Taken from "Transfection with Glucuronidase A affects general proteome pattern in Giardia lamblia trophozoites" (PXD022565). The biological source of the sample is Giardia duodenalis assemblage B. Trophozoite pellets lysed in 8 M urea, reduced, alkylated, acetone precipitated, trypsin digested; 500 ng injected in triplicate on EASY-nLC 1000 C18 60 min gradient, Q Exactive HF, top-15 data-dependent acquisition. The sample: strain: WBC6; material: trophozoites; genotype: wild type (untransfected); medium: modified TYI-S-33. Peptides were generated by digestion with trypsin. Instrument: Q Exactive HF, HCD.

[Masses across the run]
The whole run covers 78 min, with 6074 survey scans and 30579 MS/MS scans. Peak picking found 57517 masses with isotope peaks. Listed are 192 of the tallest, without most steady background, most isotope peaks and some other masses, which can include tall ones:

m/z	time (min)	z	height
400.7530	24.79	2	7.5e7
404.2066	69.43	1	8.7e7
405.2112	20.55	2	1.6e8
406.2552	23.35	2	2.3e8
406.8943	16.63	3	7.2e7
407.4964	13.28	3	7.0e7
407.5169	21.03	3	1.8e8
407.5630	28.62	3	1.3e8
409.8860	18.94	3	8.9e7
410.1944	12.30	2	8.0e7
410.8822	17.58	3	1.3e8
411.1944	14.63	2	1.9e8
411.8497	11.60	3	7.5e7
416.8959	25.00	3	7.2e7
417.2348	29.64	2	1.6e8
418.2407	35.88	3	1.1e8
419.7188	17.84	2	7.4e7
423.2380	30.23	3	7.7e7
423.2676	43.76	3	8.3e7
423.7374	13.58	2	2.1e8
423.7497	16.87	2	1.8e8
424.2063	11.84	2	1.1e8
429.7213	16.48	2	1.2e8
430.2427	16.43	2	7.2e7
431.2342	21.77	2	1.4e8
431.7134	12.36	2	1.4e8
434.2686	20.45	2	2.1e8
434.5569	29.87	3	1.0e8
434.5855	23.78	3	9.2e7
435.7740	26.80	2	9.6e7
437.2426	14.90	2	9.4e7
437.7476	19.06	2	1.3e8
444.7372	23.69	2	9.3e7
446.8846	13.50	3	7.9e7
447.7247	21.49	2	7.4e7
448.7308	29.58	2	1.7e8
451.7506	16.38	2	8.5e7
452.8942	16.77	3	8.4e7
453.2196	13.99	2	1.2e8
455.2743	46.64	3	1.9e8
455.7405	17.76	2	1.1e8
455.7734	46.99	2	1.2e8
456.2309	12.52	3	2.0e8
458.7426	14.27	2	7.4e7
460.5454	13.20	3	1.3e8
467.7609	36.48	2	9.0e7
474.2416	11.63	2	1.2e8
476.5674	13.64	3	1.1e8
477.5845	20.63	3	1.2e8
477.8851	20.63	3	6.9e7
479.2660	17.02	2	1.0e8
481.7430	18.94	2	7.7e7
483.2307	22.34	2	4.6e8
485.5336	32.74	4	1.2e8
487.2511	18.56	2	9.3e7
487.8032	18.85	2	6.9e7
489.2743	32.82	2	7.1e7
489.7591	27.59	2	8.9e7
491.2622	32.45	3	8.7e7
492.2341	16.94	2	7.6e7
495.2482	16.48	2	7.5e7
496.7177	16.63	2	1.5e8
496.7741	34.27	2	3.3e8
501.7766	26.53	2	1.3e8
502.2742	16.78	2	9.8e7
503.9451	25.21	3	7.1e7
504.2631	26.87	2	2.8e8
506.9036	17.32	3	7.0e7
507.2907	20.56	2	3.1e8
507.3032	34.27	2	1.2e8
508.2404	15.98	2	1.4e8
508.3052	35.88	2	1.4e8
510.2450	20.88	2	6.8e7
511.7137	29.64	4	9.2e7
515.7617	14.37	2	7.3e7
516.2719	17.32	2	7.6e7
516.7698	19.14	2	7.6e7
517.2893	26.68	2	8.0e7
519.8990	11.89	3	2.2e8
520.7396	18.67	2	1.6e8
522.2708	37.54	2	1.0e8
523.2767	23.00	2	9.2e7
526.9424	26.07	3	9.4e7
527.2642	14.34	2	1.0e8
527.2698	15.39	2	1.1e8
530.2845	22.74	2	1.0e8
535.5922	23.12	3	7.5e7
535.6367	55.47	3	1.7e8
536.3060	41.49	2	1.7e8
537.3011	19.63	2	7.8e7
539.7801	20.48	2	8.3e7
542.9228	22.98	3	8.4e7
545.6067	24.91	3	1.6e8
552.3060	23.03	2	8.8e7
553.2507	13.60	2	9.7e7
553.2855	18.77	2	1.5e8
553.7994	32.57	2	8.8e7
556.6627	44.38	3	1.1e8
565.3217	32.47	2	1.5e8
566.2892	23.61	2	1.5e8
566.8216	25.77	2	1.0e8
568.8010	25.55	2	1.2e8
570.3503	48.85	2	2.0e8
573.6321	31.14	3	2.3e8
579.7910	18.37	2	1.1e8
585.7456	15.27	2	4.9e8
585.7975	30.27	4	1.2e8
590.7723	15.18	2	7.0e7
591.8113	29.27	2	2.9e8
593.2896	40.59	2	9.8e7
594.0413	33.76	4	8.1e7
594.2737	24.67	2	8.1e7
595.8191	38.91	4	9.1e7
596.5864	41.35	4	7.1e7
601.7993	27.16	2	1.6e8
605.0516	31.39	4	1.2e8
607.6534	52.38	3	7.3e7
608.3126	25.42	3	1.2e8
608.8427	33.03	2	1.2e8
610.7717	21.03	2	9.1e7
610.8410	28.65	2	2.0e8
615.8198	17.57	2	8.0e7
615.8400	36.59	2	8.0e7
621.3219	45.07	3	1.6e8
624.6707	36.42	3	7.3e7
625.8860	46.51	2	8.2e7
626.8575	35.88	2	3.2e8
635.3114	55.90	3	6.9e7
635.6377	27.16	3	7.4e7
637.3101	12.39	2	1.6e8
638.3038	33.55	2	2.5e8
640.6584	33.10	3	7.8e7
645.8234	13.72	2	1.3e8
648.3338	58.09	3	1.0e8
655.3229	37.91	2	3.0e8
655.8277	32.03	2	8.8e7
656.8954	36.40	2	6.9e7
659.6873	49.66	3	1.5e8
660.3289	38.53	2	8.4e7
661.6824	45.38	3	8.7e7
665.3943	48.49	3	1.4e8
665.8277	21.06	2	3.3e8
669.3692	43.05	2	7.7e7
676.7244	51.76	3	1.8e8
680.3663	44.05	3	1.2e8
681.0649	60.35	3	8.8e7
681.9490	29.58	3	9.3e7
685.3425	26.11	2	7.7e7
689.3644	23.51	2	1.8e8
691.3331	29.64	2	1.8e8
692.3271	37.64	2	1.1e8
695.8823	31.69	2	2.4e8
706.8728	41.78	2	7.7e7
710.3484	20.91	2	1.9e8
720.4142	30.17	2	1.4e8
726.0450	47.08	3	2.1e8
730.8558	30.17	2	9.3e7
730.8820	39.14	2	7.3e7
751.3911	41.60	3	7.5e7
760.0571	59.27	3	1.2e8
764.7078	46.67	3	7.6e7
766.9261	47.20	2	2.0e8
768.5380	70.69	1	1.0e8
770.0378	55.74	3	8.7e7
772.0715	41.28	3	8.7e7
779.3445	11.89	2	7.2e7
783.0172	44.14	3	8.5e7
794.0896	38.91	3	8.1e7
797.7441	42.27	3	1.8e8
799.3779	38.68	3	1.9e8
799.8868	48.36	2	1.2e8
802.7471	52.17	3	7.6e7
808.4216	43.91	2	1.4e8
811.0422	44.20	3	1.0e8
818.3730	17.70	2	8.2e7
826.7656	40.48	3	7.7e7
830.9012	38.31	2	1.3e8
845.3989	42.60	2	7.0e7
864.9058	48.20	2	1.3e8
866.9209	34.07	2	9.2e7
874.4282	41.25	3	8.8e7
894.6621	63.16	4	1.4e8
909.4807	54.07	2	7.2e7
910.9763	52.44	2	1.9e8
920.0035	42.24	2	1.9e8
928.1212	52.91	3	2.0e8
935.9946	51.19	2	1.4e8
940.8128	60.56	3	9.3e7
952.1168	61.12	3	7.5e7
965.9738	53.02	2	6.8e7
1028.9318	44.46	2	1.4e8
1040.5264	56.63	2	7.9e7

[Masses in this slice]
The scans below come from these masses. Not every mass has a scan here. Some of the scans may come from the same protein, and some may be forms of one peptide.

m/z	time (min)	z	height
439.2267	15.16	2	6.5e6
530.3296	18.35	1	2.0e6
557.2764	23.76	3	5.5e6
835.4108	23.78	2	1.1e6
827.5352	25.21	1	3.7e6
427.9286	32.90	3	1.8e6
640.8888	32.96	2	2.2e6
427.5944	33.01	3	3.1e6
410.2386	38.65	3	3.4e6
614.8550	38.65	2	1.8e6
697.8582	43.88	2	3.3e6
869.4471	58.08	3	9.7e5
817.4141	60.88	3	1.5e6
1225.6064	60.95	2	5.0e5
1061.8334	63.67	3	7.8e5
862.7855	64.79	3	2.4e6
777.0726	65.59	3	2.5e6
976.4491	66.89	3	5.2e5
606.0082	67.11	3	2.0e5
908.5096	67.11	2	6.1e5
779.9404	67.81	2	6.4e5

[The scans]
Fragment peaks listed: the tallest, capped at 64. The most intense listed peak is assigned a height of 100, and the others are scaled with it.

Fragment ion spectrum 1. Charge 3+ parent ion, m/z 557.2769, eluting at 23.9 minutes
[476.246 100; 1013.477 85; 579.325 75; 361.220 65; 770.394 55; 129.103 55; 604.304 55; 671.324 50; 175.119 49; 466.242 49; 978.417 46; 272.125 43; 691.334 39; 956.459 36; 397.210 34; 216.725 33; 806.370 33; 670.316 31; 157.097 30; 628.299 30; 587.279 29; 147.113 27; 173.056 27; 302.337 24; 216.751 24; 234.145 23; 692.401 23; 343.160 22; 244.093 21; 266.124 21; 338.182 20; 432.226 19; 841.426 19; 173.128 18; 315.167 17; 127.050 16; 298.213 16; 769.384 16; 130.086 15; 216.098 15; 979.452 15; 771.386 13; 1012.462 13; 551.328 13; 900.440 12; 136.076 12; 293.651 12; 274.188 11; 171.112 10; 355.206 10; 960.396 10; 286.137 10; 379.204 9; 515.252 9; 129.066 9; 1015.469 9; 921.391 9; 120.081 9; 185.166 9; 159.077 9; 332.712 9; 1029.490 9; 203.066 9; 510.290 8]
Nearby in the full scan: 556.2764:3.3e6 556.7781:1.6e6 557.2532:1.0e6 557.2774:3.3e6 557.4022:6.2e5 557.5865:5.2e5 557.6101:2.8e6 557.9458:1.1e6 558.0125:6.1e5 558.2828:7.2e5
Top hit: TVHQLLGDDSQDSVR
Estimated confidence: 0.99
Could also be: n/a
Source protein: Heat repeat family protein / Ser/Thr phosphatase 2A/ 65kDa reg sub A (QR46_4355, A0A132NNK2)
Labelled peaks: 476.246 [y4]; 579.325 [b5]; 361.220 [y3]; 604.304 [y5]; 175.119 [y1]; 466.242 [b4]; 978.417 [y9]; 691.334 [y6]; 806.370 [y7]; 587.279 [y5-17]; 692.401 [b6]; 338.182 [b3]; 173.128 [a2]; 551.328 [a5]; 293.651 [y5-18^2]; 274.188 [y2]; 960.396 [y9-18]; 286.137 [internal LGD]; 921.391 [y8]
Likely co-fragmented peptide: VGDAVC[Carbamidomethyl]IYSK (2+), giving 147.113 [y1]; 157.097 [b2]; 234.145 [y2]; 272.125 [b3]; 343.160 [b4]; 397.210 [y3]; 510.290 [y4]

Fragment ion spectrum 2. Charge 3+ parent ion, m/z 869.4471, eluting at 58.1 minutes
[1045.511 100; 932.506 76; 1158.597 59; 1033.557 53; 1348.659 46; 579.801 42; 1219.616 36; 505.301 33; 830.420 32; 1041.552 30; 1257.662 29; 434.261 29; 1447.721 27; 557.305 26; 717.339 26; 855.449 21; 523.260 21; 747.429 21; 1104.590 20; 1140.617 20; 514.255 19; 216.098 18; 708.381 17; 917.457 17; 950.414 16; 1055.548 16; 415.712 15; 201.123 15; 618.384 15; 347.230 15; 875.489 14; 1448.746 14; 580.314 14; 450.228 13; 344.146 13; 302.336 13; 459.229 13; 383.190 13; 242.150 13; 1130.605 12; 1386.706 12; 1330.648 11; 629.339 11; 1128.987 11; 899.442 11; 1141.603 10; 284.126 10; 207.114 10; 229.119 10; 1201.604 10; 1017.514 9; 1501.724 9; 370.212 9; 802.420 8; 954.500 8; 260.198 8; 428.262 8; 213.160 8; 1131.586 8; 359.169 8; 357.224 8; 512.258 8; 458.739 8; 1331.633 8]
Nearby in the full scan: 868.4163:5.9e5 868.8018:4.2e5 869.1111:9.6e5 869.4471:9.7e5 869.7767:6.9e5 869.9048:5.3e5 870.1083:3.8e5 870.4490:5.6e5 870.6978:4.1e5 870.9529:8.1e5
Top hit: RTVAEC[Carbamidomethyl]LSQIVEDATGQEIASSIK via the M+1 peak
Estimated confidence: 0.99
Could also be: n/a
Source protein: Heat repeat family protein / Ser/Thr phosphatase 2A/ 65kDa reg sub A (QR46_4355, A0A132NNK2)
Labelled peaks: 1045.511 [b9]; 932.506 [y9]; 1158.597 [b10]; 1033.557 [y10]; 1348.659 [y13]; 579.801 [b10^2]; 1219.616 [y12]; 505.301 [y5]; 830.420 [b7]; 1257.662 [b11]; 434.261 [y4]; 1447.721 [y14]; 557.305 [b5]; 717.339 [b6]; 523.260 [b9^2]; 747.429 [y7]; 1104.590 [y11]; 514.255 [b9-18^2]; 216.098 [internal SQ]; 917.457 [b8]; 415.712 [b7^2]; 201.123 [internal TV]; 618.384 [y6]; 347.230 [y3]; 875.489 [y8]; 450.228 [b8-18^2]; 344.146 [internal VED]; 459.229 [b8^2]; 242.150 [internal QI]; 1130.605 [a10]; 1386.706 [b12]; 1330.648 [y13-18]; 629.339 [b11^2]; 899.442 [b8-18]; 229.119 [internal VE]; 1201.604 [y12-18]; 1017.514 [a9]; 1501.724 [b13]; 802.420 [a7]; 260.198 [y2]; 428.262 [b4]; 213.160 [internal IV]; 359.169 [b6^2]; 357.224 [b3]; 1331.633 [y13-17]

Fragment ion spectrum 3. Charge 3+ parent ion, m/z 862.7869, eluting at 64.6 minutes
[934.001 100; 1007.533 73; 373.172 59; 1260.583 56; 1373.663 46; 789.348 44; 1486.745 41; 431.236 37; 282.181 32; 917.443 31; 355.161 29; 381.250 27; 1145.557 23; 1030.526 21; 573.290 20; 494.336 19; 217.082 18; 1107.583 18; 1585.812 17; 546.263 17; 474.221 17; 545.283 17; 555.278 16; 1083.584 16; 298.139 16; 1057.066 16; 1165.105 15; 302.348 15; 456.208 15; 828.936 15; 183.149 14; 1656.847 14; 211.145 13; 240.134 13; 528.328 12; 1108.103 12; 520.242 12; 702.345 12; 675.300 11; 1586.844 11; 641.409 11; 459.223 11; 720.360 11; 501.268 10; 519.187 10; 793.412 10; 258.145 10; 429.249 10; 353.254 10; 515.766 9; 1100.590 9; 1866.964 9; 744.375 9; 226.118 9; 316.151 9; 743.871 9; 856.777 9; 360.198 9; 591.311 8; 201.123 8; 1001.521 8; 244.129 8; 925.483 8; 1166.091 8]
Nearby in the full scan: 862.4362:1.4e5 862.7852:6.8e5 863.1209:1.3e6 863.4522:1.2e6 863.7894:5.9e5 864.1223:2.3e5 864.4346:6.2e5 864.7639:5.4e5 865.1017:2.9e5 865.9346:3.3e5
Top hit: [Acetyl]-SKDTVFPIAVLIDDLKNEDANAR
Estimated confidence: 0.95
Could also be: n/a
Source protein: Heat repeat family protein / Ser/Thr phosphatase 2A/ 65kDa reg sub A (QR46_4355, A0A132NNK2)
Labelled peaks: 934.001 [y17^2]; 1007.533 [y18^2]; 373.172 [b3]; 1260.583 [y11]; 1373.663 [y12]; 789.348 [y7]; 1486.745 [y13]; 431.236 [y4]; 282.181 [internal PIA]; 917.443 [y8]; 355.161 [b3-18]; 381.250 [internal PIAV]; 1145.557 [y10]; 1030.526 [y9]; 573.290 [b5]; 494.336 [internal PIAVL]; 217.082 [internal DT]; 1107.583 [y20^2]; 1585.812 [y14]; 546.263 [y5]; 474.221 [b4]; 555.278 [b5-18]; 1083.584 [b10-17]; 298.139 [internal DTV-18]; 1057.066 [y19^2]; 1165.105 [y21^2]; 456.208 [b4-18]; 828.936 [y15^2]; 183.149 [internal PI-28]; 1656.847 [y15]; 211.145 [internal PI]; 240.134 [b2-18]; 702.345 [b6-18]; 675.300 [y6]; 459.223 [y8^2]; 720.360 [b6]; 501.268 [b9^2]; 793.412 [y14^2]; 258.145 [b2]; 429.249 [internal FPIA]; 515.766 [y9^2]; 1100.590 [b10]; 1866.964 [y17]; 744.375 [y13^2 iso1]; 316.151 [internal DTV]; 743.871 [y13^2]; 856.777 [parent-18^3]; 360.198 [y3]; 201.123 [internal TV]; 1001.521 [b9]; 244.129 [internal KD]; 925.483 [y17-17^2]

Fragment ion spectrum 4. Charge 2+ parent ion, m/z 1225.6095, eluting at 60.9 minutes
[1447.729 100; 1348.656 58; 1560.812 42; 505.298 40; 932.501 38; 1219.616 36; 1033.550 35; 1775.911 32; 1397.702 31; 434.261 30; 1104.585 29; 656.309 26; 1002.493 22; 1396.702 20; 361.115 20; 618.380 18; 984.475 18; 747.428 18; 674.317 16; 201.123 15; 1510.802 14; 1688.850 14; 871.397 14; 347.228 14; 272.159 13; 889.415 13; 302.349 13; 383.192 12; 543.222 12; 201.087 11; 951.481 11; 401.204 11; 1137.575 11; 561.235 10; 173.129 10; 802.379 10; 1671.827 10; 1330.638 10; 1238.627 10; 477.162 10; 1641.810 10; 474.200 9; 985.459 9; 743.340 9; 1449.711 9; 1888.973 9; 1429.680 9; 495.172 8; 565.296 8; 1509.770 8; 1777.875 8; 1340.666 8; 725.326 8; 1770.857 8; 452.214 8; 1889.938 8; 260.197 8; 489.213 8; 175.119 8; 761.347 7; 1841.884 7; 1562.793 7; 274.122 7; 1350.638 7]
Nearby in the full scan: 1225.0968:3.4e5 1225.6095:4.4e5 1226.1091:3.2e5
Top hit: TVAEC[Carbamidomethyl]LSQIVEDATGQEIASSIK via the M+1 peak
Estimated confidence: 0.99
Could also be: n/a
Source protein: Heat repeat family protein / Ser/Thr phosphatase 2A/ 65kDa reg sub A (QR46_4355, A0A132NNK2)
Labelled peaks: 1447.729 [y14]; 1348.656 [y13]; 1560.812 [y15]; 505.298 [y5]; 932.501 [y9]; 1219.616 [y12]; 1033.550 [y10]; 1775.911 [y17]; 434.261 [y4]; 1104.585 [y11]; 656.309 [b6-18]; 1002.493 [b9]; 361.115 [internal AEC[Carbamidomethyl]]; 618.380 [y6]; 984.475 [b9-18]; 747.428 [y7]; 674.317 [b6]; 201.123 [b2]; 1688.850 [y16]; 871.397 [b8-18]; 347.228 [y3]; 272.159 [b3]; 889.415 [b8]; 383.192 [b4-18]; 543.222 [b5-18]; 201.087 [internal AE]; 401.204 [b4]; 561.235 [b5]; 173.129 [a2]; 1671.827 [y16-17]; 1330.638 [y13-18]; 474.200 [internal AEC[Carbamidomethyl]L]; 985.459 [b9-17]; 743.340 [b7-18]; 1888.973 [y18]; 260.197 [y2]; 489.213 [internal C[Carbamidomethyl]LSQ]; 761.347 [b7]; 274.122 [internal C[Carbamidomethyl]L]

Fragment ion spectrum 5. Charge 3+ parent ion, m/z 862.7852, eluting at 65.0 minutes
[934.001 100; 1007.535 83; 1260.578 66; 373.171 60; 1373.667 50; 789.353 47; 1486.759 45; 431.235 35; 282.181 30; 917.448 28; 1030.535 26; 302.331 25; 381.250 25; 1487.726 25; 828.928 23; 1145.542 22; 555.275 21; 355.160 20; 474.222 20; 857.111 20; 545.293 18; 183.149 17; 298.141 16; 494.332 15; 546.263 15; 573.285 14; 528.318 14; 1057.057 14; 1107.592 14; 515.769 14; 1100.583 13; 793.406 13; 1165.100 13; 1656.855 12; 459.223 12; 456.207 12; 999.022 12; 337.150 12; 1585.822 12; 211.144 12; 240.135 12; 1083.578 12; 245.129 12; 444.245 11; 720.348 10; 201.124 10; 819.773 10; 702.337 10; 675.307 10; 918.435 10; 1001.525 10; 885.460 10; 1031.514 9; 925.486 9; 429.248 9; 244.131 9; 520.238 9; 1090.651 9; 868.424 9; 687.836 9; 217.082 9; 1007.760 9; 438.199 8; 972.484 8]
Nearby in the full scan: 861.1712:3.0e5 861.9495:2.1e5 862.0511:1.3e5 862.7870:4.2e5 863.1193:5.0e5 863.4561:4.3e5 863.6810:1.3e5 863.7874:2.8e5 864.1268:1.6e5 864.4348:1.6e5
The same precursor as scan 3 and at about the same time. Recurring here: that scan's y14^2, y15, y15^2, y17^2, y18^2, y19^2, y20^2 and y21^2.
Top hit: [Acetyl]-SKDTVFPIAVLIDDLKNEDANAR
Estimated confidence: 0.98
Could also be: n/a
Source protein: Heat repeat family protein / Ser/Thr phosphatase 2A/ 65kDa reg sub A (QR46_4355, A0A132NNK2)
Labelled peaks: 934.001 [y17^2]; 1007.535 [y18^2]; 1260.578 [y11]; 373.171 [b3]; 1373.667 [y12]; 789.353 [y7]; 1486.759 [y13]; 431.235 [y4]; 282.181 [internal PIA]; 917.448 [y8]; 1030.535 [y9]; 381.250 [internal PIAV]; 828.928 [y15^2]; 1145.542 [y10]; 555.275 [b5-18]; 355.160 [b3-18]; 474.222 [b4]; 857.111 [parent-17^3]; 545.293 [a5]; 183.149 [internal PI-28]; 494.332 [internal PIAVL]; 546.263 [y5]; 573.285 [b5]; 1057.057 [y19^2]; 1107.592 [y20^2]; 515.769 [y9^2]; 1100.583 [b10]; 793.406 [y14^2]; 1165.100 [y21^2]; 1656.855 [y15]; 459.223 [y8^2]; 456.207 [b4-18]; 999.022 [y18-17^2]; 1585.822 [y14]; 211.144 [internal PI]; 240.135 [b2-18]; 1083.578 [b10-17]; 245.129 [internal FP]; 444.245 [internal KDTV]; 720.348 [b6]; 201.124 [internal TV]; 819.773 [y22^3]; 702.337 [b6-18]; 675.307 [y6]; 1001.525 [b9]; 885.460 [y16^2]; 925.486 [y17-17^2]; 429.248 [internal FPIA]; 244.131 [internal KD]; 217.082 [internal DT]

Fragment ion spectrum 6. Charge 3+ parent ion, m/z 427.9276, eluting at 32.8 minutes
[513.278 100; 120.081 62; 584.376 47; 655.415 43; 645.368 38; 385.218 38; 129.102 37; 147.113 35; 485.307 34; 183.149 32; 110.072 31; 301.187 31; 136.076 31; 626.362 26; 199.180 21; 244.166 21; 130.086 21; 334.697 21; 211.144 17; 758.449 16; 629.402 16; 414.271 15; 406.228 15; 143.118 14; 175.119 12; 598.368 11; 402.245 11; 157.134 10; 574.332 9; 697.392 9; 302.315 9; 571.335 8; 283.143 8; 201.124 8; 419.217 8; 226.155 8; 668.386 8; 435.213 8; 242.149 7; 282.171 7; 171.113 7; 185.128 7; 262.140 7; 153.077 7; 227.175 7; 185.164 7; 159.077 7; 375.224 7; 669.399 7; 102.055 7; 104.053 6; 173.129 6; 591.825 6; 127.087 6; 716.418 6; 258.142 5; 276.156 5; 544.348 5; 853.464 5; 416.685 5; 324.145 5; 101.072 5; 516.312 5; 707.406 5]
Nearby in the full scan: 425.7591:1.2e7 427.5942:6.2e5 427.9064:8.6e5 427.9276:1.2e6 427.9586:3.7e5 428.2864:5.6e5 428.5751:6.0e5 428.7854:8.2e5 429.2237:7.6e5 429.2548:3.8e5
Top hit: RIDQIAVALGPK via the M+1 peak
Estimated confidence: 0.99
Could also be: n/a
Source protein: Heat repeat family protein / Ser/Thr phosphatase 2A/ 65kDa reg sub A (QR46_4355, A0A132NNK2)
Labelled peaks: 513.278 [b4]; 584.376 [y6]; 655.415 [y7]; 385.218 [b3]; 129.102 [y1-18]; 147.113 [y1]; 485.307 [y5]; 301.187 [y3]; 626.362 [b5]; 244.166 [y2]; 130.086 [y1-17]; 414.271 [y4]; 143.118 [internal AV-28]; 598.368 [a5]; 157.134 [internal IA-28]; 697.392 [b6]; 226.155 [y2-18]; 242.149 [internal QI]; 171.113 [internal AV]; 185.128 [internal IA]; 127.087 [b2-17^2]; 101.072 [immonium Q]

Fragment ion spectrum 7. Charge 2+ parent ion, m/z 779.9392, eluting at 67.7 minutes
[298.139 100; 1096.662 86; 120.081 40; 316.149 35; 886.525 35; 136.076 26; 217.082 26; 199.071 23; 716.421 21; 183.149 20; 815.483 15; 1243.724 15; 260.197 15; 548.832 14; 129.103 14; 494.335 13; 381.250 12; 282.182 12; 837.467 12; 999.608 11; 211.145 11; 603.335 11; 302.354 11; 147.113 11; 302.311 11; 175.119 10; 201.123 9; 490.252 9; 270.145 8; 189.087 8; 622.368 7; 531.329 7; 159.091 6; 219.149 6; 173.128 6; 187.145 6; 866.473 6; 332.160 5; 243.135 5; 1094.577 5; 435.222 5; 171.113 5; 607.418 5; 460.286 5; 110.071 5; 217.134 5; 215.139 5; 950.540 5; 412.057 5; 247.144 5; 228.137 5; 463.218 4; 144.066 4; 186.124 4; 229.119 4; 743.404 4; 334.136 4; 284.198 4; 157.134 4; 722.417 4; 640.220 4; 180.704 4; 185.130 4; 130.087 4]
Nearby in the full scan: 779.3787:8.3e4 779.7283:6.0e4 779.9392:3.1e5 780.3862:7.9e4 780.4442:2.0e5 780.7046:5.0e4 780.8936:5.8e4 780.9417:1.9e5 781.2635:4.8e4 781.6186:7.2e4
Top hit: DTVFPIAVLIDDLK
Estimated confidence: 0.99
Could also be: n/a
Source protein: Heat repeat family protein / Ser/Thr phosphatase 2A/ 65kDa reg sub A (QR46_4355, A0A132NNK2)
Labelled peaks: 298.139 [b3-18]; 1096.662 [y10]; 120.081 [immonium F]; 316.149 [b3]; 886.525 [y8]; 217.082 [b2]; 199.071 [b2-18]; 716.421 [y6]; 183.149 [internal PI-28]; 815.483 [y7]; 1243.724 [y11]; 260.197 [y2]; 548.832 [y10^2]; 129.103 [y1-18]; 494.335 [internal PIAVL]; 381.250 [internal PIAV]; 282.182 [internal PIA]; 999.608 [y9]; 211.145 [internal PI]; 603.335 [y5]; 147.113 [y1]; 201.123 [internal TV]; 490.252 [y4]; 189.087 [a2]; 622.368 [y11^2]; 219.149 [internal VF-28]; 173.128 [internal TV-28]; 435.222 [a4]; 171.113 [internal AV]; 607.418 [internal PIAVLI]; 247.144 [internal VF]; 463.218 [b4]; 229.119 [internal ID]; 284.198 [internal IAV]; 157.134 [internal IA-28]; 185.130 [internal IA]; 130.087 [y1-17]

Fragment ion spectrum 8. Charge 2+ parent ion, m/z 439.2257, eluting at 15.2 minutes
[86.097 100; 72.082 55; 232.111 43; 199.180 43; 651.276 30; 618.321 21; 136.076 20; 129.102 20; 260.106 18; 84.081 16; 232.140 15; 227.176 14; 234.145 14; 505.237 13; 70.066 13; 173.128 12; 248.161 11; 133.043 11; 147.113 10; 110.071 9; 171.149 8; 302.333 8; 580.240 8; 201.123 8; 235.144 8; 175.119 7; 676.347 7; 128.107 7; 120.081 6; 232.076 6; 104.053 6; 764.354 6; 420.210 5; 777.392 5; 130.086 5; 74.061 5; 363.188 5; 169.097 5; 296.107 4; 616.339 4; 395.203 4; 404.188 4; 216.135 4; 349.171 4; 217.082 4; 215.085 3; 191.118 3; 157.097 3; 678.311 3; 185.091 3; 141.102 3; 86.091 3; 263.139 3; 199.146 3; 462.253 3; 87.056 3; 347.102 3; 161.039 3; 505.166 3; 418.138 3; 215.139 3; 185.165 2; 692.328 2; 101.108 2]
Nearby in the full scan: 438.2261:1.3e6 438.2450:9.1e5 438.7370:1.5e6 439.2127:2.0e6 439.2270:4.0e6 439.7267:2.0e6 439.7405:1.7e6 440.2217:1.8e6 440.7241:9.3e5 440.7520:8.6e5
Top hit: LLAC[Carbamidomethyl]ADSK
Estimated confidence: 0.99
Could also be: n/a
Source protein: Heat repeat family protein / Ser/Thr phosphatase 2A/ 65kDa reg sub A (QR46_4355, A0A132NNK2)
Labelled peaks: 86.097 [immonium L/I]; 199.180 [a2]; 651.276 [y6]; 129.102 [y1-18]; 84.081 [immonium K-17]; 227.176 [b2]; 234.145 [y2]; 133.043 [immonium C(cam)]; 147.113 [y1]; 580.240 [y5]; 764.354 [y7]; 420.210 [y4]; 130.086 [y1-17]; 216.135 [y2-18]; 349.171 [y3]; 347.102 [internal C[Carbamidomethyl]AD]; 418.138 [internal AC[Carbamidomethyl]AD]; 101.108 [immonium K]

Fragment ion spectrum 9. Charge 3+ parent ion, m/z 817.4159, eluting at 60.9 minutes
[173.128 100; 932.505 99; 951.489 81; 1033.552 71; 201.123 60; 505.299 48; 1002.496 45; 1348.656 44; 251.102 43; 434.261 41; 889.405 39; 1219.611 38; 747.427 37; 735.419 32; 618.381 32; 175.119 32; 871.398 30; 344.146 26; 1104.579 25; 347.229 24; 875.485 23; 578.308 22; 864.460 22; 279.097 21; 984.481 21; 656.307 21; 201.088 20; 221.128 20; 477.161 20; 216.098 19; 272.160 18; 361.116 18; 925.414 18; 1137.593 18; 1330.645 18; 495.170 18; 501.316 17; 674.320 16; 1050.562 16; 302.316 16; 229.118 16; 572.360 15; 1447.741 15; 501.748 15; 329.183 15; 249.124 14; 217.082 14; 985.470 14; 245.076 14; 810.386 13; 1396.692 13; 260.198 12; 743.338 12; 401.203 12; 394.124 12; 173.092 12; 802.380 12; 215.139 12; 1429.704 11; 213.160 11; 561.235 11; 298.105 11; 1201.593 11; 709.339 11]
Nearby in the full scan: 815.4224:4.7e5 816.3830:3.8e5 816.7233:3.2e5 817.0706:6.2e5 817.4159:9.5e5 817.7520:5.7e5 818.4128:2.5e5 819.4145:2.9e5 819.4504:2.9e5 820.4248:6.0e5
Top hit: TVAEC[Carbamidomethyl]LSQIVEDATGQEIASSIK via the M+1 peak
Estimated confidence: 0.90
Could also be: n/a
Source protein: Heat repeat family protein / Ser/Thr phosphatase 2A/ 65kDa reg sub A (QR46_4355, A0A132NNK2)
Labelled peaks: 173.128 [a2]; 932.505 [y9]; 1033.552 [y10]; 201.123 [b2]; 505.299 [y5]; 1002.496 [b9]; 1348.656 [y13]; 434.261 [y4]; 889.405 [b8]; 1219.611 [y12]; 747.427 [y7]; 618.381 [y6]; 871.398 [b8-18]; 344.146 [internal VED]; 1104.579 [y11]; 347.229 [y3]; 875.485 [y8]; 984.481 [b9-18]; 656.307 [b6-18]; 201.088 [internal AE]; 216.098 [internal SQ]; 272.160 [b3]; 361.116 [internal AEC[Carbamidomethyl]]; 1330.645 [y13-18]; 674.320 [b6]; 229.118 [internal VE]; 1447.741 [y14]; 329.183 [internal LSQ]; 217.082 [internal ED-28]; 985.470 [b9-17]; 245.076 [internal ED]; 260.198 [y2]; 743.338 [b7-18]; 401.203 [b4]; 173.092 [internal AT]; 1429.704 [y14-18]; 213.160 [internal IV]; 561.235 [b5]; 1201.593 [y12-18]

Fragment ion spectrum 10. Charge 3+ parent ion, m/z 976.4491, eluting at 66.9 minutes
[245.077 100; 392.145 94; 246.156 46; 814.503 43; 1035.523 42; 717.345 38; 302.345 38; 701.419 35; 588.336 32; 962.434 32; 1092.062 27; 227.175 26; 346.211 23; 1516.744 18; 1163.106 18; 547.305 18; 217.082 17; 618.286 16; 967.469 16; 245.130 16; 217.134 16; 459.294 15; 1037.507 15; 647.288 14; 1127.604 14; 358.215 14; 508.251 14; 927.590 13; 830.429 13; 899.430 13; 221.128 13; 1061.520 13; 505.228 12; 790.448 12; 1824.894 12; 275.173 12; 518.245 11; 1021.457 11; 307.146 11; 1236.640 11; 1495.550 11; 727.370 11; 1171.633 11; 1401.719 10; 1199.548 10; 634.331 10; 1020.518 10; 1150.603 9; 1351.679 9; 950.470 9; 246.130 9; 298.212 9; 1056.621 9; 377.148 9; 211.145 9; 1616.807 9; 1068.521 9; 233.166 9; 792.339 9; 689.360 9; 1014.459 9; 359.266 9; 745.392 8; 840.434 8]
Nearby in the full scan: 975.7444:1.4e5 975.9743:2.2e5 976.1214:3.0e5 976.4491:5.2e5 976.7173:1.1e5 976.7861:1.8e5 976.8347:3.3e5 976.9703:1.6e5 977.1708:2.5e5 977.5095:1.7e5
Top hit: DEFIPFLC[Carbamidomethyl]EC[Carbamidomethyl]VDDDDEILIELAQK via the M+1 peak
Estimated confidence: 0.99
Could also be: n/a
Source protein: Heat repeat family protein / Ser/Thr phosphatase 2A/ 65kDa reg sub A (QR46_4355, A0A132NNK2)
Labelled peaks: 245.077 [b2]; 392.145 [b3]; 814.503 [y7]; 701.419 [y6]; 588.336 [y5]; 346.211 [y3]; 1516.744 [y13]; 217.082 [a2]; 459.294 [y4]; 647.288 [internal PFLC[Carbamidomethyl]E]; 358.215 [internal FIP]; 927.590 [y8]; 505.228 [b4]; 275.173 [y2]; 518.245 [internal PFLC[Carbamidomethyl]]; 1401.719 [y12]; 1056.621 [y9]

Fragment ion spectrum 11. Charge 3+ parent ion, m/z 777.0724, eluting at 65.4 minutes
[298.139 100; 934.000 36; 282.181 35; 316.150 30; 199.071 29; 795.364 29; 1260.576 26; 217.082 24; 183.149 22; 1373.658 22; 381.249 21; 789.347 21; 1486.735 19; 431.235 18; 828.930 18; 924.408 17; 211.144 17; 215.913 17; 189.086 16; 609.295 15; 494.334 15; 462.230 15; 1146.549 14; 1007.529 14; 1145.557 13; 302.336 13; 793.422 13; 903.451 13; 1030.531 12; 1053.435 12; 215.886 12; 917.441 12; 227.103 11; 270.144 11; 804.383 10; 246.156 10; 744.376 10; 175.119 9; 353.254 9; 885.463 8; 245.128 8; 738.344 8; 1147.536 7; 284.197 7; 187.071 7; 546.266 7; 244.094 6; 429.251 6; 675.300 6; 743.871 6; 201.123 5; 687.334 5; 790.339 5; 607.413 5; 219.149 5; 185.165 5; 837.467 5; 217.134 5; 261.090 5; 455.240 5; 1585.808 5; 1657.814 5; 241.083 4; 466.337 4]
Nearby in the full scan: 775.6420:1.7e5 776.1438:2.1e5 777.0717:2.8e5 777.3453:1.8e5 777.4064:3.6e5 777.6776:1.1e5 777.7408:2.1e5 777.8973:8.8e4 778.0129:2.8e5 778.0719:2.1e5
Against scan 7, the neutral mass is about 770.33 Da heavier. The peaks in common include that scan's b2 and b3. Moved by the same mass: scan 7's y1 to 917.441 (y8 here), y2 to 1030.531 (y9 here), y4 to 1260.576 (y11 here), y5 to 1373.658 (y12 here), y6 to 1486.735 (y13 here).
Top hit: DTVFPIAVLIDDLKNEDANAR
Estimated confidence: 0.99
Could also be: n/a
Source protein: Heat repeat family protein / Ser/Thr phosphatase 2A/ 65kDa reg sub A (QR46_4355, A0A132NNK2)
Labelled peaks: 298.139 [b3-18]; 934.000 [y17^2]; 282.181 [internal PIA]; 316.150 [b3]; 199.071 [b2-18]; 1260.576 [y11]; 217.082 [b2]; 183.149 [internal PI-28]; 1373.658 [y12]; 381.249 [internal PIAV]; 789.347 [y7]; 1486.735 [y13]; 431.235 [y4]; 828.930 [y15^2]; 211.144 [internal PI]; 189.086 [a2]; 494.334 [internal PIAVL]; 1007.529 [y18^2]; 1145.557 [y10]; 793.422 [y14^2]; 1030.531 [y9]; 917.441 [y8]; 246.156 [y2]; 744.376 [y13^2 iso1]; 175.119 [y1]; 885.463 [y16^2]; 245.128 [internal FP]; 284.197 [internal IAV]; 187.071 [internal DA]; 546.266 [y5]; 244.094 [internal NE]; 429.251 [internal FPIA]; 675.300 [y6]; 743.871 [y13^2]; 201.123 [internal TV]; 687.334 [y12^2]; 607.413 [internal PIAVLI]; 217.134 [internal FP-28]; 1585.808 [y14]

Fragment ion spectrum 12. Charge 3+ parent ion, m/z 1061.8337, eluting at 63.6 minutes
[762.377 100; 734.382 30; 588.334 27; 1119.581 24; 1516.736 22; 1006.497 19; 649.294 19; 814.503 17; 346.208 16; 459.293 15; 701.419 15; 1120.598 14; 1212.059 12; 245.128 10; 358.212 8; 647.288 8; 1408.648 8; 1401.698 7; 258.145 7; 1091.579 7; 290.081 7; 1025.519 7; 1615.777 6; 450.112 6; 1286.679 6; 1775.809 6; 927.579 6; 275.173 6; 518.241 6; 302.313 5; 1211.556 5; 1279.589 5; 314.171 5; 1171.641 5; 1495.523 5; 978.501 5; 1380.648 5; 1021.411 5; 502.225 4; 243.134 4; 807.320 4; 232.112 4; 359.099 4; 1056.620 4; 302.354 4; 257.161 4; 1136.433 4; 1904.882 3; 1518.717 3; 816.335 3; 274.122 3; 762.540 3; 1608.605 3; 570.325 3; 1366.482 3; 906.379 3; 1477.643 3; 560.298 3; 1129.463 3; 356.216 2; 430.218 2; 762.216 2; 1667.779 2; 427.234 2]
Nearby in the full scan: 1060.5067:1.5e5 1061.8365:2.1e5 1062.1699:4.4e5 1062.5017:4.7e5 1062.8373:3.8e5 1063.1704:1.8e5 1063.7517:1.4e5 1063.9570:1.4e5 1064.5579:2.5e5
Top hit: TRDEFIPFLC[Carbamidomethyl]EC[Carbamidomethyl]VDDDDEILIELAQK
Estimated confidence: 0.99
Could also be: n/a
Source protein: Heat repeat family protein / Ser/Thr phosphatase 2A/ 65kDa reg sub A (QR46_4355, A0A132NNK2)
Labelled peaks: 762.377 [b6]; 734.382 [a6]; 588.334 [y5]; 1119.581 [b9]; 1516.736 [y13]; 1006.497 [b8]; 649.294 [b5]; 814.503 [y7]; 346.208 [y3]; 459.293 [y4]; 701.419 [y6]; 1212.059 [y20^2 iso1]; 245.128 [internal PF]; 358.212 [internal FIP]; 647.288 [internal PFLC[Carbamidomethyl]E]; 1408.648 [b11]; 1401.698 [y12]; 258.145 [y2-17]; 1091.579 [a9]; 290.081 [internal C[Carbamidomethyl]E]; 1615.777 [y14]; 450.112 [internal C[Carbamidomethyl]EC[Carbamidomethyl]]; 1286.679 [y11]; 1775.809 [y15]; 927.579 [y8]; 275.173 [y2]; 518.241 [internal PFLC[Carbamidomethyl]]; 1211.556 [y20^2]; 1279.589 [b10]; 314.171 [internal ELA]; 1171.641 [y10]; 978.501 [a8]; 502.225 [b4]; 243.134 [internal EI]; 807.320 [internal PFLC[Carbamidomethyl]EC[Carbamidomethyl]]; 1056.620 [y9]; 257.161 [y2-18]; 1904.882 [y16]; 274.122 [internal LC[Carbamidomethyl]]; 570.325 [y5-18]; 560.298 [b9^2]; 356.216 [internal EIL]; 430.218 [b7^2]; 1667.779 [b13]

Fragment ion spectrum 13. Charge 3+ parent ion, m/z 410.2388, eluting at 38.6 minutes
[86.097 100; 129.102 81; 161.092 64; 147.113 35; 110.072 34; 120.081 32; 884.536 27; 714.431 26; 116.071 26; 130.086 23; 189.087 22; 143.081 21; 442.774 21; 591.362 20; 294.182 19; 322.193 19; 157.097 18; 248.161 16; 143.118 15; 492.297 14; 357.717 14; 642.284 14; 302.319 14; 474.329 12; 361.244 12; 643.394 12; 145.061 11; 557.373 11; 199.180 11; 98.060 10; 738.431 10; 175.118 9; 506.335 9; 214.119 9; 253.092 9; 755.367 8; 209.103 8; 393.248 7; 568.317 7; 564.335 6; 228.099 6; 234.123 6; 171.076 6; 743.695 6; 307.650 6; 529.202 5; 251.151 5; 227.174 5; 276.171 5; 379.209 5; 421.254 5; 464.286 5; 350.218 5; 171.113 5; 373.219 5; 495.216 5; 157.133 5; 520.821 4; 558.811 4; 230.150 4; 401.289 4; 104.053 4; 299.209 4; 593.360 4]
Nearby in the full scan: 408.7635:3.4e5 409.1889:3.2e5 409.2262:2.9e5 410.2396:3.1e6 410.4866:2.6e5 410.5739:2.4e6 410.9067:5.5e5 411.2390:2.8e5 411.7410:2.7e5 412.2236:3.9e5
Top hit: TSGVGLAHLVFK
Estimated confidence: 0.99
Could also be: n/a
Source protein: Heat repeat family protein / Ser/Thr phosphatase 2A/ 65kDa reg sub A (QR46_4355, A0A132NNK2)
Labelled peaks: 86.097 [immonium L/I]; 129.102 [y1-18]; 161.092 [a2]; 147.113 [y1]; 110.072 [immonium H]; 120.081 [immonium F]; 884.536 [y8]; 714.431 [y6]; 130.086 [y1-17]; 189.087 [b2]; 442.774 [y8^2]; 294.182 [y2]; 157.097 [internal GV]; 143.118 [internal GL-28]; 492.297 [y9^2]; 357.717 [y6^2]; 643.394 [y5]; 145.061 [internal SG]; 506.335 [y4]; 214.119 [internal GVG]; 209.103 [internal AH]; 393.248 [y3]; 568.317 [b7-18]; 564.335 [y11^2]; 228.099 [b3-18]; 171.076 [b2-18]; 251.151 [internal HL]; 276.171 [y2-18]; 379.209 [internal GLAH]; 421.254 [internal AHLV]; 350.218 [internal HLV]; 171.113 [internal GL]; 520.821 [y10^2]

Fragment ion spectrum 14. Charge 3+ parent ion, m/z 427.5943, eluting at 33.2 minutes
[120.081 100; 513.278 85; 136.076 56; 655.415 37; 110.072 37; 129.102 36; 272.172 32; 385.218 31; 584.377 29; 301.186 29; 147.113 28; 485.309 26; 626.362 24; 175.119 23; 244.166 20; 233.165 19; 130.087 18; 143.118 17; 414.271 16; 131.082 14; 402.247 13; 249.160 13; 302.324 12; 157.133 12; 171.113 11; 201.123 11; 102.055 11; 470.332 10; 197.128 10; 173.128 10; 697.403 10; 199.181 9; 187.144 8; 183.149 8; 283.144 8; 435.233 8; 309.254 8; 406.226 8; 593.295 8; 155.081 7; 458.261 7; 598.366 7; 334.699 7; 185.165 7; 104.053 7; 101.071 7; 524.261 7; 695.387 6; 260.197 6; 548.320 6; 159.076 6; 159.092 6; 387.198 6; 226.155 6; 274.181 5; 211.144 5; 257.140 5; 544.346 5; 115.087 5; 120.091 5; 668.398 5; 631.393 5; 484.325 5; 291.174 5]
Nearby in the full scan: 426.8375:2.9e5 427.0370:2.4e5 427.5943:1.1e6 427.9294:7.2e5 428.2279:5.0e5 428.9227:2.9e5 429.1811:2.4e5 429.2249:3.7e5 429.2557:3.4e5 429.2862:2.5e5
Top hit: RIDQIAVALGPK
Estimated confidence: 0.99
Could also be: n/a
Source protein: Heat repeat family protein / Ser/Thr phosphatase 2A/ 65kDa reg sub A (QR46_4355, A0A132NNK2)
Labelled peaks: 513.278 [b4]; 655.415 [y7]; 129.102 [y1-18]; 385.218 [b3]; 584.377 [y6]; 301.186 [y3]; 147.113 [y1]; 485.309 [y5]; 626.362 [b5]; 244.166 [y2]; 130.087 [y1-17]; 414.271 [y4]; 697.403 [b6]; 598.366 [a5]; 101.071 [immonium Q]; 226.155 [y2-18]; 257.140 [b4^2]

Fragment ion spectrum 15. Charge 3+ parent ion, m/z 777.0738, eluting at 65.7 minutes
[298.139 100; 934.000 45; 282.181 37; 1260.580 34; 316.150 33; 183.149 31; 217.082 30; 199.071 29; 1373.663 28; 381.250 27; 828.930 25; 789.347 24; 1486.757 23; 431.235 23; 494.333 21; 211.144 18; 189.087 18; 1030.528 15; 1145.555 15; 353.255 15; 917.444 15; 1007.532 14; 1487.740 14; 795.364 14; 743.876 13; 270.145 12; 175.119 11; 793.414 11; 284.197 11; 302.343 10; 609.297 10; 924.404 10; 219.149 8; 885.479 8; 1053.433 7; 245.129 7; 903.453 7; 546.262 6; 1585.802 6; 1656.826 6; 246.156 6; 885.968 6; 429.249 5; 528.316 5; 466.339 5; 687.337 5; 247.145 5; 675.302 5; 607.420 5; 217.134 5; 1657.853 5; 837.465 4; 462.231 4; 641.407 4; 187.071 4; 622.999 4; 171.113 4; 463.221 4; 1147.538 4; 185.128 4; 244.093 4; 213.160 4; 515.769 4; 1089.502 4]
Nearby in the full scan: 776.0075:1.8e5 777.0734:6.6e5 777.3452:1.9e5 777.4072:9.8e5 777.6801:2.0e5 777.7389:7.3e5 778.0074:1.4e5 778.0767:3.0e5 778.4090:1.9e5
The same precursor as scan 11 and at about the same time. Shared peaks include that scan's y13, y13^2, y14, y14^2, y15^2, y16^2, y17^2 and y18^2.
Top hit: DTVFPIAVLIDDLKNEDANAR
Estimated confidence: 0.99
Could also be: n/a
Source protein: Heat repeat family protein / Ser/Thr phosphatase 2A/ 65kDa reg sub A (QR46_4355, A0A132NNK2)
Labelled peaks: 298.139 [b3-18]; 934.000 [y17^2]; 282.181 [internal PIA]; 1260.580 [y11]; 316.150 [b3]; 183.149 [internal PI-28]; 217.082 [b2]; 199.071 [b2-18]; 1373.663 [y12]; 381.250 [internal PIAV]; 828.930 [y15^2]; 789.347 [y7]; 1486.757 [y13]; 431.235 [y4]; 494.333 [internal PIAVL]; 211.144 [internal PI]; 189.087 [a2]; 1030.528 [y9]; 1145.555 [y10]; 917.444 [y8]; 1007.532 [y18^2]; 743.876 [y13^2]; 175.119 [y1]; 793.414 [y14^2]; 284.197 [internal IAV]; 219.149 [internal VF-28]; 885.479 [y16^2]; 245.129 [internal FP]; 546.262 [y5]; 1585.802 [y14]; 246.156 [y2]; 429.249 [internal FPIA]; 687.337 [y12^2]; 247.145 [internal VF]; 675.302 [y6]; 607.420 [internal PIAVLI]; 217.134 [internal FP-28]; 187.071 [internal DA]; 171.113 [internal AV]; 463.221 [b4]; 185.128 [internal IA]; 244.093 [internal NE]; 213.160 [internal VL]; 515.769 [y9^2]

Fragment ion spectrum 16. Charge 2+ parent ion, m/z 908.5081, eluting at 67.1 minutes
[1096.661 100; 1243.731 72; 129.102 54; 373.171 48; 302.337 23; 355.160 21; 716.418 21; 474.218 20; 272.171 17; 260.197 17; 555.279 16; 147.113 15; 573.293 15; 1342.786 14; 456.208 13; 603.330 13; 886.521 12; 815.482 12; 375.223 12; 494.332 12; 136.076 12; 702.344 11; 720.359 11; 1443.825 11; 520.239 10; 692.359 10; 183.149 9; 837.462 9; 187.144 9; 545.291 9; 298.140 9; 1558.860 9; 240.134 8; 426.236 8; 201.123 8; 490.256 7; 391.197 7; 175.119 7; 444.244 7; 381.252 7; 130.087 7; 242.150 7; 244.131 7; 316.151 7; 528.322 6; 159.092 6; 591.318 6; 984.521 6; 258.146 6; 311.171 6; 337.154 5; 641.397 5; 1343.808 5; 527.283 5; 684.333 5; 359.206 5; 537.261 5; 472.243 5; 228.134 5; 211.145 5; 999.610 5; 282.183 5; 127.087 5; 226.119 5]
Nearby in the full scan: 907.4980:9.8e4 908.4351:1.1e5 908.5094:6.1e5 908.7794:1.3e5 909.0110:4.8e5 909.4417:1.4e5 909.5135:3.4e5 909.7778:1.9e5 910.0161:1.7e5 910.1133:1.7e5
Compared with scan 5, this peptide measures about 770.33 Da lighter. Shared peaks include that scan's b3, b4, b5 and b6. Moved by the same mass: scan 5's y8 to 147.113 (y1 here), y9 to 260.197 (y2 here), y11 to 490.256 (y4 here), y12 to 603.330 (y5 here), y13 to 716.418 (y6 here).
Top hit: [Acetyl]-SKDTVFPIAVLIDDLK
Estimated confidence: 0.98
Could also be: n/a
Source protein: Heat repeat family protein / Ser/Thr phosphatase 2A/ 65kDa reg sub A (QR46_4355, A0A132NNK2)
Labelled peaks: 1096.661 [y10]; 1243.731 [y11]; 129.102 [y1-18]; 373.171 [b3]; 355.160 [b3-18]; 716.418 [y6]; 474.218 [b4]; 260.197 [y2]; 555.279 [b5-18]; 147.113 [y1]; 573.293 [b5]; 1342.786 [y12]; 456.208 [b4-18]; 603.330 [y5]; 886.521 [y8]; 815.482 [y7]; 375.223 [y3]; 494.332 [internal PIAVL]; 702.344 [b6-18]; 720.359 [b6]; 1443.825 [y13]; 692.359 [a6]; 183.149 [internal PI-28]; 545.291 [a5]; 298.140 [internal DTV-18]; 1558.860 [y14]; 240.134 [b2-18]; 201.123 [internal TV]; 490.256 [y4]; 444.244 [internal KDTV]; 381.252 [internal PIAV]; 130.087 [y1-17]; 244.131 [internal KD]; 316.151 [internal DTV]; 258.146 [b2]; 472.243 [y4-18]; 211.145 [internal PI]; 999.610 [y9]; 282.183 [internal PIA]

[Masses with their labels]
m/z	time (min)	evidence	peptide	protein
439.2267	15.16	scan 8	LLAC[Carbamidomethyl]ADSK	Heat repeat family protein / Ser/Thr phosphatase 2A/ 65kDa reg sub A (A0A132NNK2)
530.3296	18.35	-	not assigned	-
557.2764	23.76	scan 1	TVHQLLGDDSQDSVR	Heat repeat family protein / Ser/Thr phosphatase 2A/ 65kDa reg sub A (A0A132NNK2)
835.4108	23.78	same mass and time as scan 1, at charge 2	TVHQLLGDDSQDSVR	Heat repeat family protein / Ser/Thr phosphatase 2A/ 65kDa reg sub A (A0A132NNK2)
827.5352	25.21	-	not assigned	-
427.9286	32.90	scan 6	RIDQIAVALGPK via the M+1 peak	Heat repeat family protein / Ser/Thr phosphatase 2A/ 65kDa reg sub A (A0A132NNK2)
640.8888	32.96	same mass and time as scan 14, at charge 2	RIDQIAVALGPK	Heat repeat family protein / Ser/Thr phosphatase 2A/ 65kDa reg sub A (A0A132NNK2)
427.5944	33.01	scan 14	RIDQIAVALGPK	Heat repeat family protein / Ser/Thr phosphatase 2A/ 65kDa reg sub A (A0A132NNK2)
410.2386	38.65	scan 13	TSGVGLAHLVFK	Heat repeat family protein / Ser/Thr phosphatase 2A/ 65kDa reg sub A (A0A132NNK2)
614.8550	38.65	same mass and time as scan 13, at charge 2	TSGVGLAHLVFK	Heat repeat family protein / Ser/Thr phosphatase 2A/ 65kDa reg sub A (A0A132NNK2)
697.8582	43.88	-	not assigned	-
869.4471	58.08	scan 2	RTVAEC[Carbamidomethyl]LSQIVEDATGQEIASSIK via the M+1 peak	Heat repeat family protein / Ser/Thr phosphatase 2A/ 65kDa reg sub A (A0A132NNK2)
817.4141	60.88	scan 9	TVAEC[Carbamidomethyl]LSQIVEDATGQEIASSIK via the M+1 peak	Heat repeat family protein / Ser/Thr phosphatase 2A/ 65kDa reg sub A (A0A132NNK2)
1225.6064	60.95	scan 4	TVAEC[Carbamidomethyl]LSQIVEDATGQEIASSIK via the M+1 peak	Heat repeat family protein / Ser/Thr phosphatase 2A/ 65kDa reg sub A (A0A132NNK2)
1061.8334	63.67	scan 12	TRDEFIPFLC[Carbamidomethyl]EC[Carbamidomethyl]VDDDDEILIELAQK	Heat repeat family protein / Ser/Thr phosphatase 2A/ 65kDa reg sub A (A0A132NNK2)
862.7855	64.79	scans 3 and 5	[Acetyl]-SKDTVFPIAVLIDDLKNEDANAR	Heat repeat family protein / Ser/Thr phosphatase 2A/ 65kDa reg sub A (A0A132NNK2)
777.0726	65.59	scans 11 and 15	DTVFPIAVLIDDLKNEDANAR	Heat repeat family protein / Ser/Thr phosphatase 2A/ 65kDa reg sub A (A0A132NNK2)
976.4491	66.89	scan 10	DEFIPFLC[Carbamidomethyl]EC[Carbamidomethyl]VDDDDEILIELAQK via the M+1 peak	Heat repeat family protein / Ser/Thr phosphatase 2A/ 65kDa reg sub A (A0A132NNK2)
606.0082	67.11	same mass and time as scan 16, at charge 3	[Acetyl]-SKDTVFPIAVLIDDLK	Heat repeat family protein / Ser/Thr phosphatase 2A/ 65kDa reg sub A (A0A132NNK2)
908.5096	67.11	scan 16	[Acetyl]-SKDTVFPIAVLIDDLK	Heat repeat family protein / Ser/Thr phosphatase 2A/ 65kDa reg sub A (A0A132NNK2)
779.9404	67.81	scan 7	DTVFPIAVLIDDLK	Heat repeat family protein / Ser/Thr phosphatase 2A/ 65kDa reg sub A (A0A132NNK2)

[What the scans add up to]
- Scans 1, 2, 3, 4, 5, 6, 7, 8, 9, 10, 11, 12, 13, 14, 15 and 16: 12 peptides of Heat repeat family protein / Ser/Thr phosphatase 2A/ 65kDa reg sub A (QR46_4355, A0A132NNK2). These scans cover residues 6-28, 34-45, 47-72, 95-102, 145-156 and 184-222 of its 656 residues.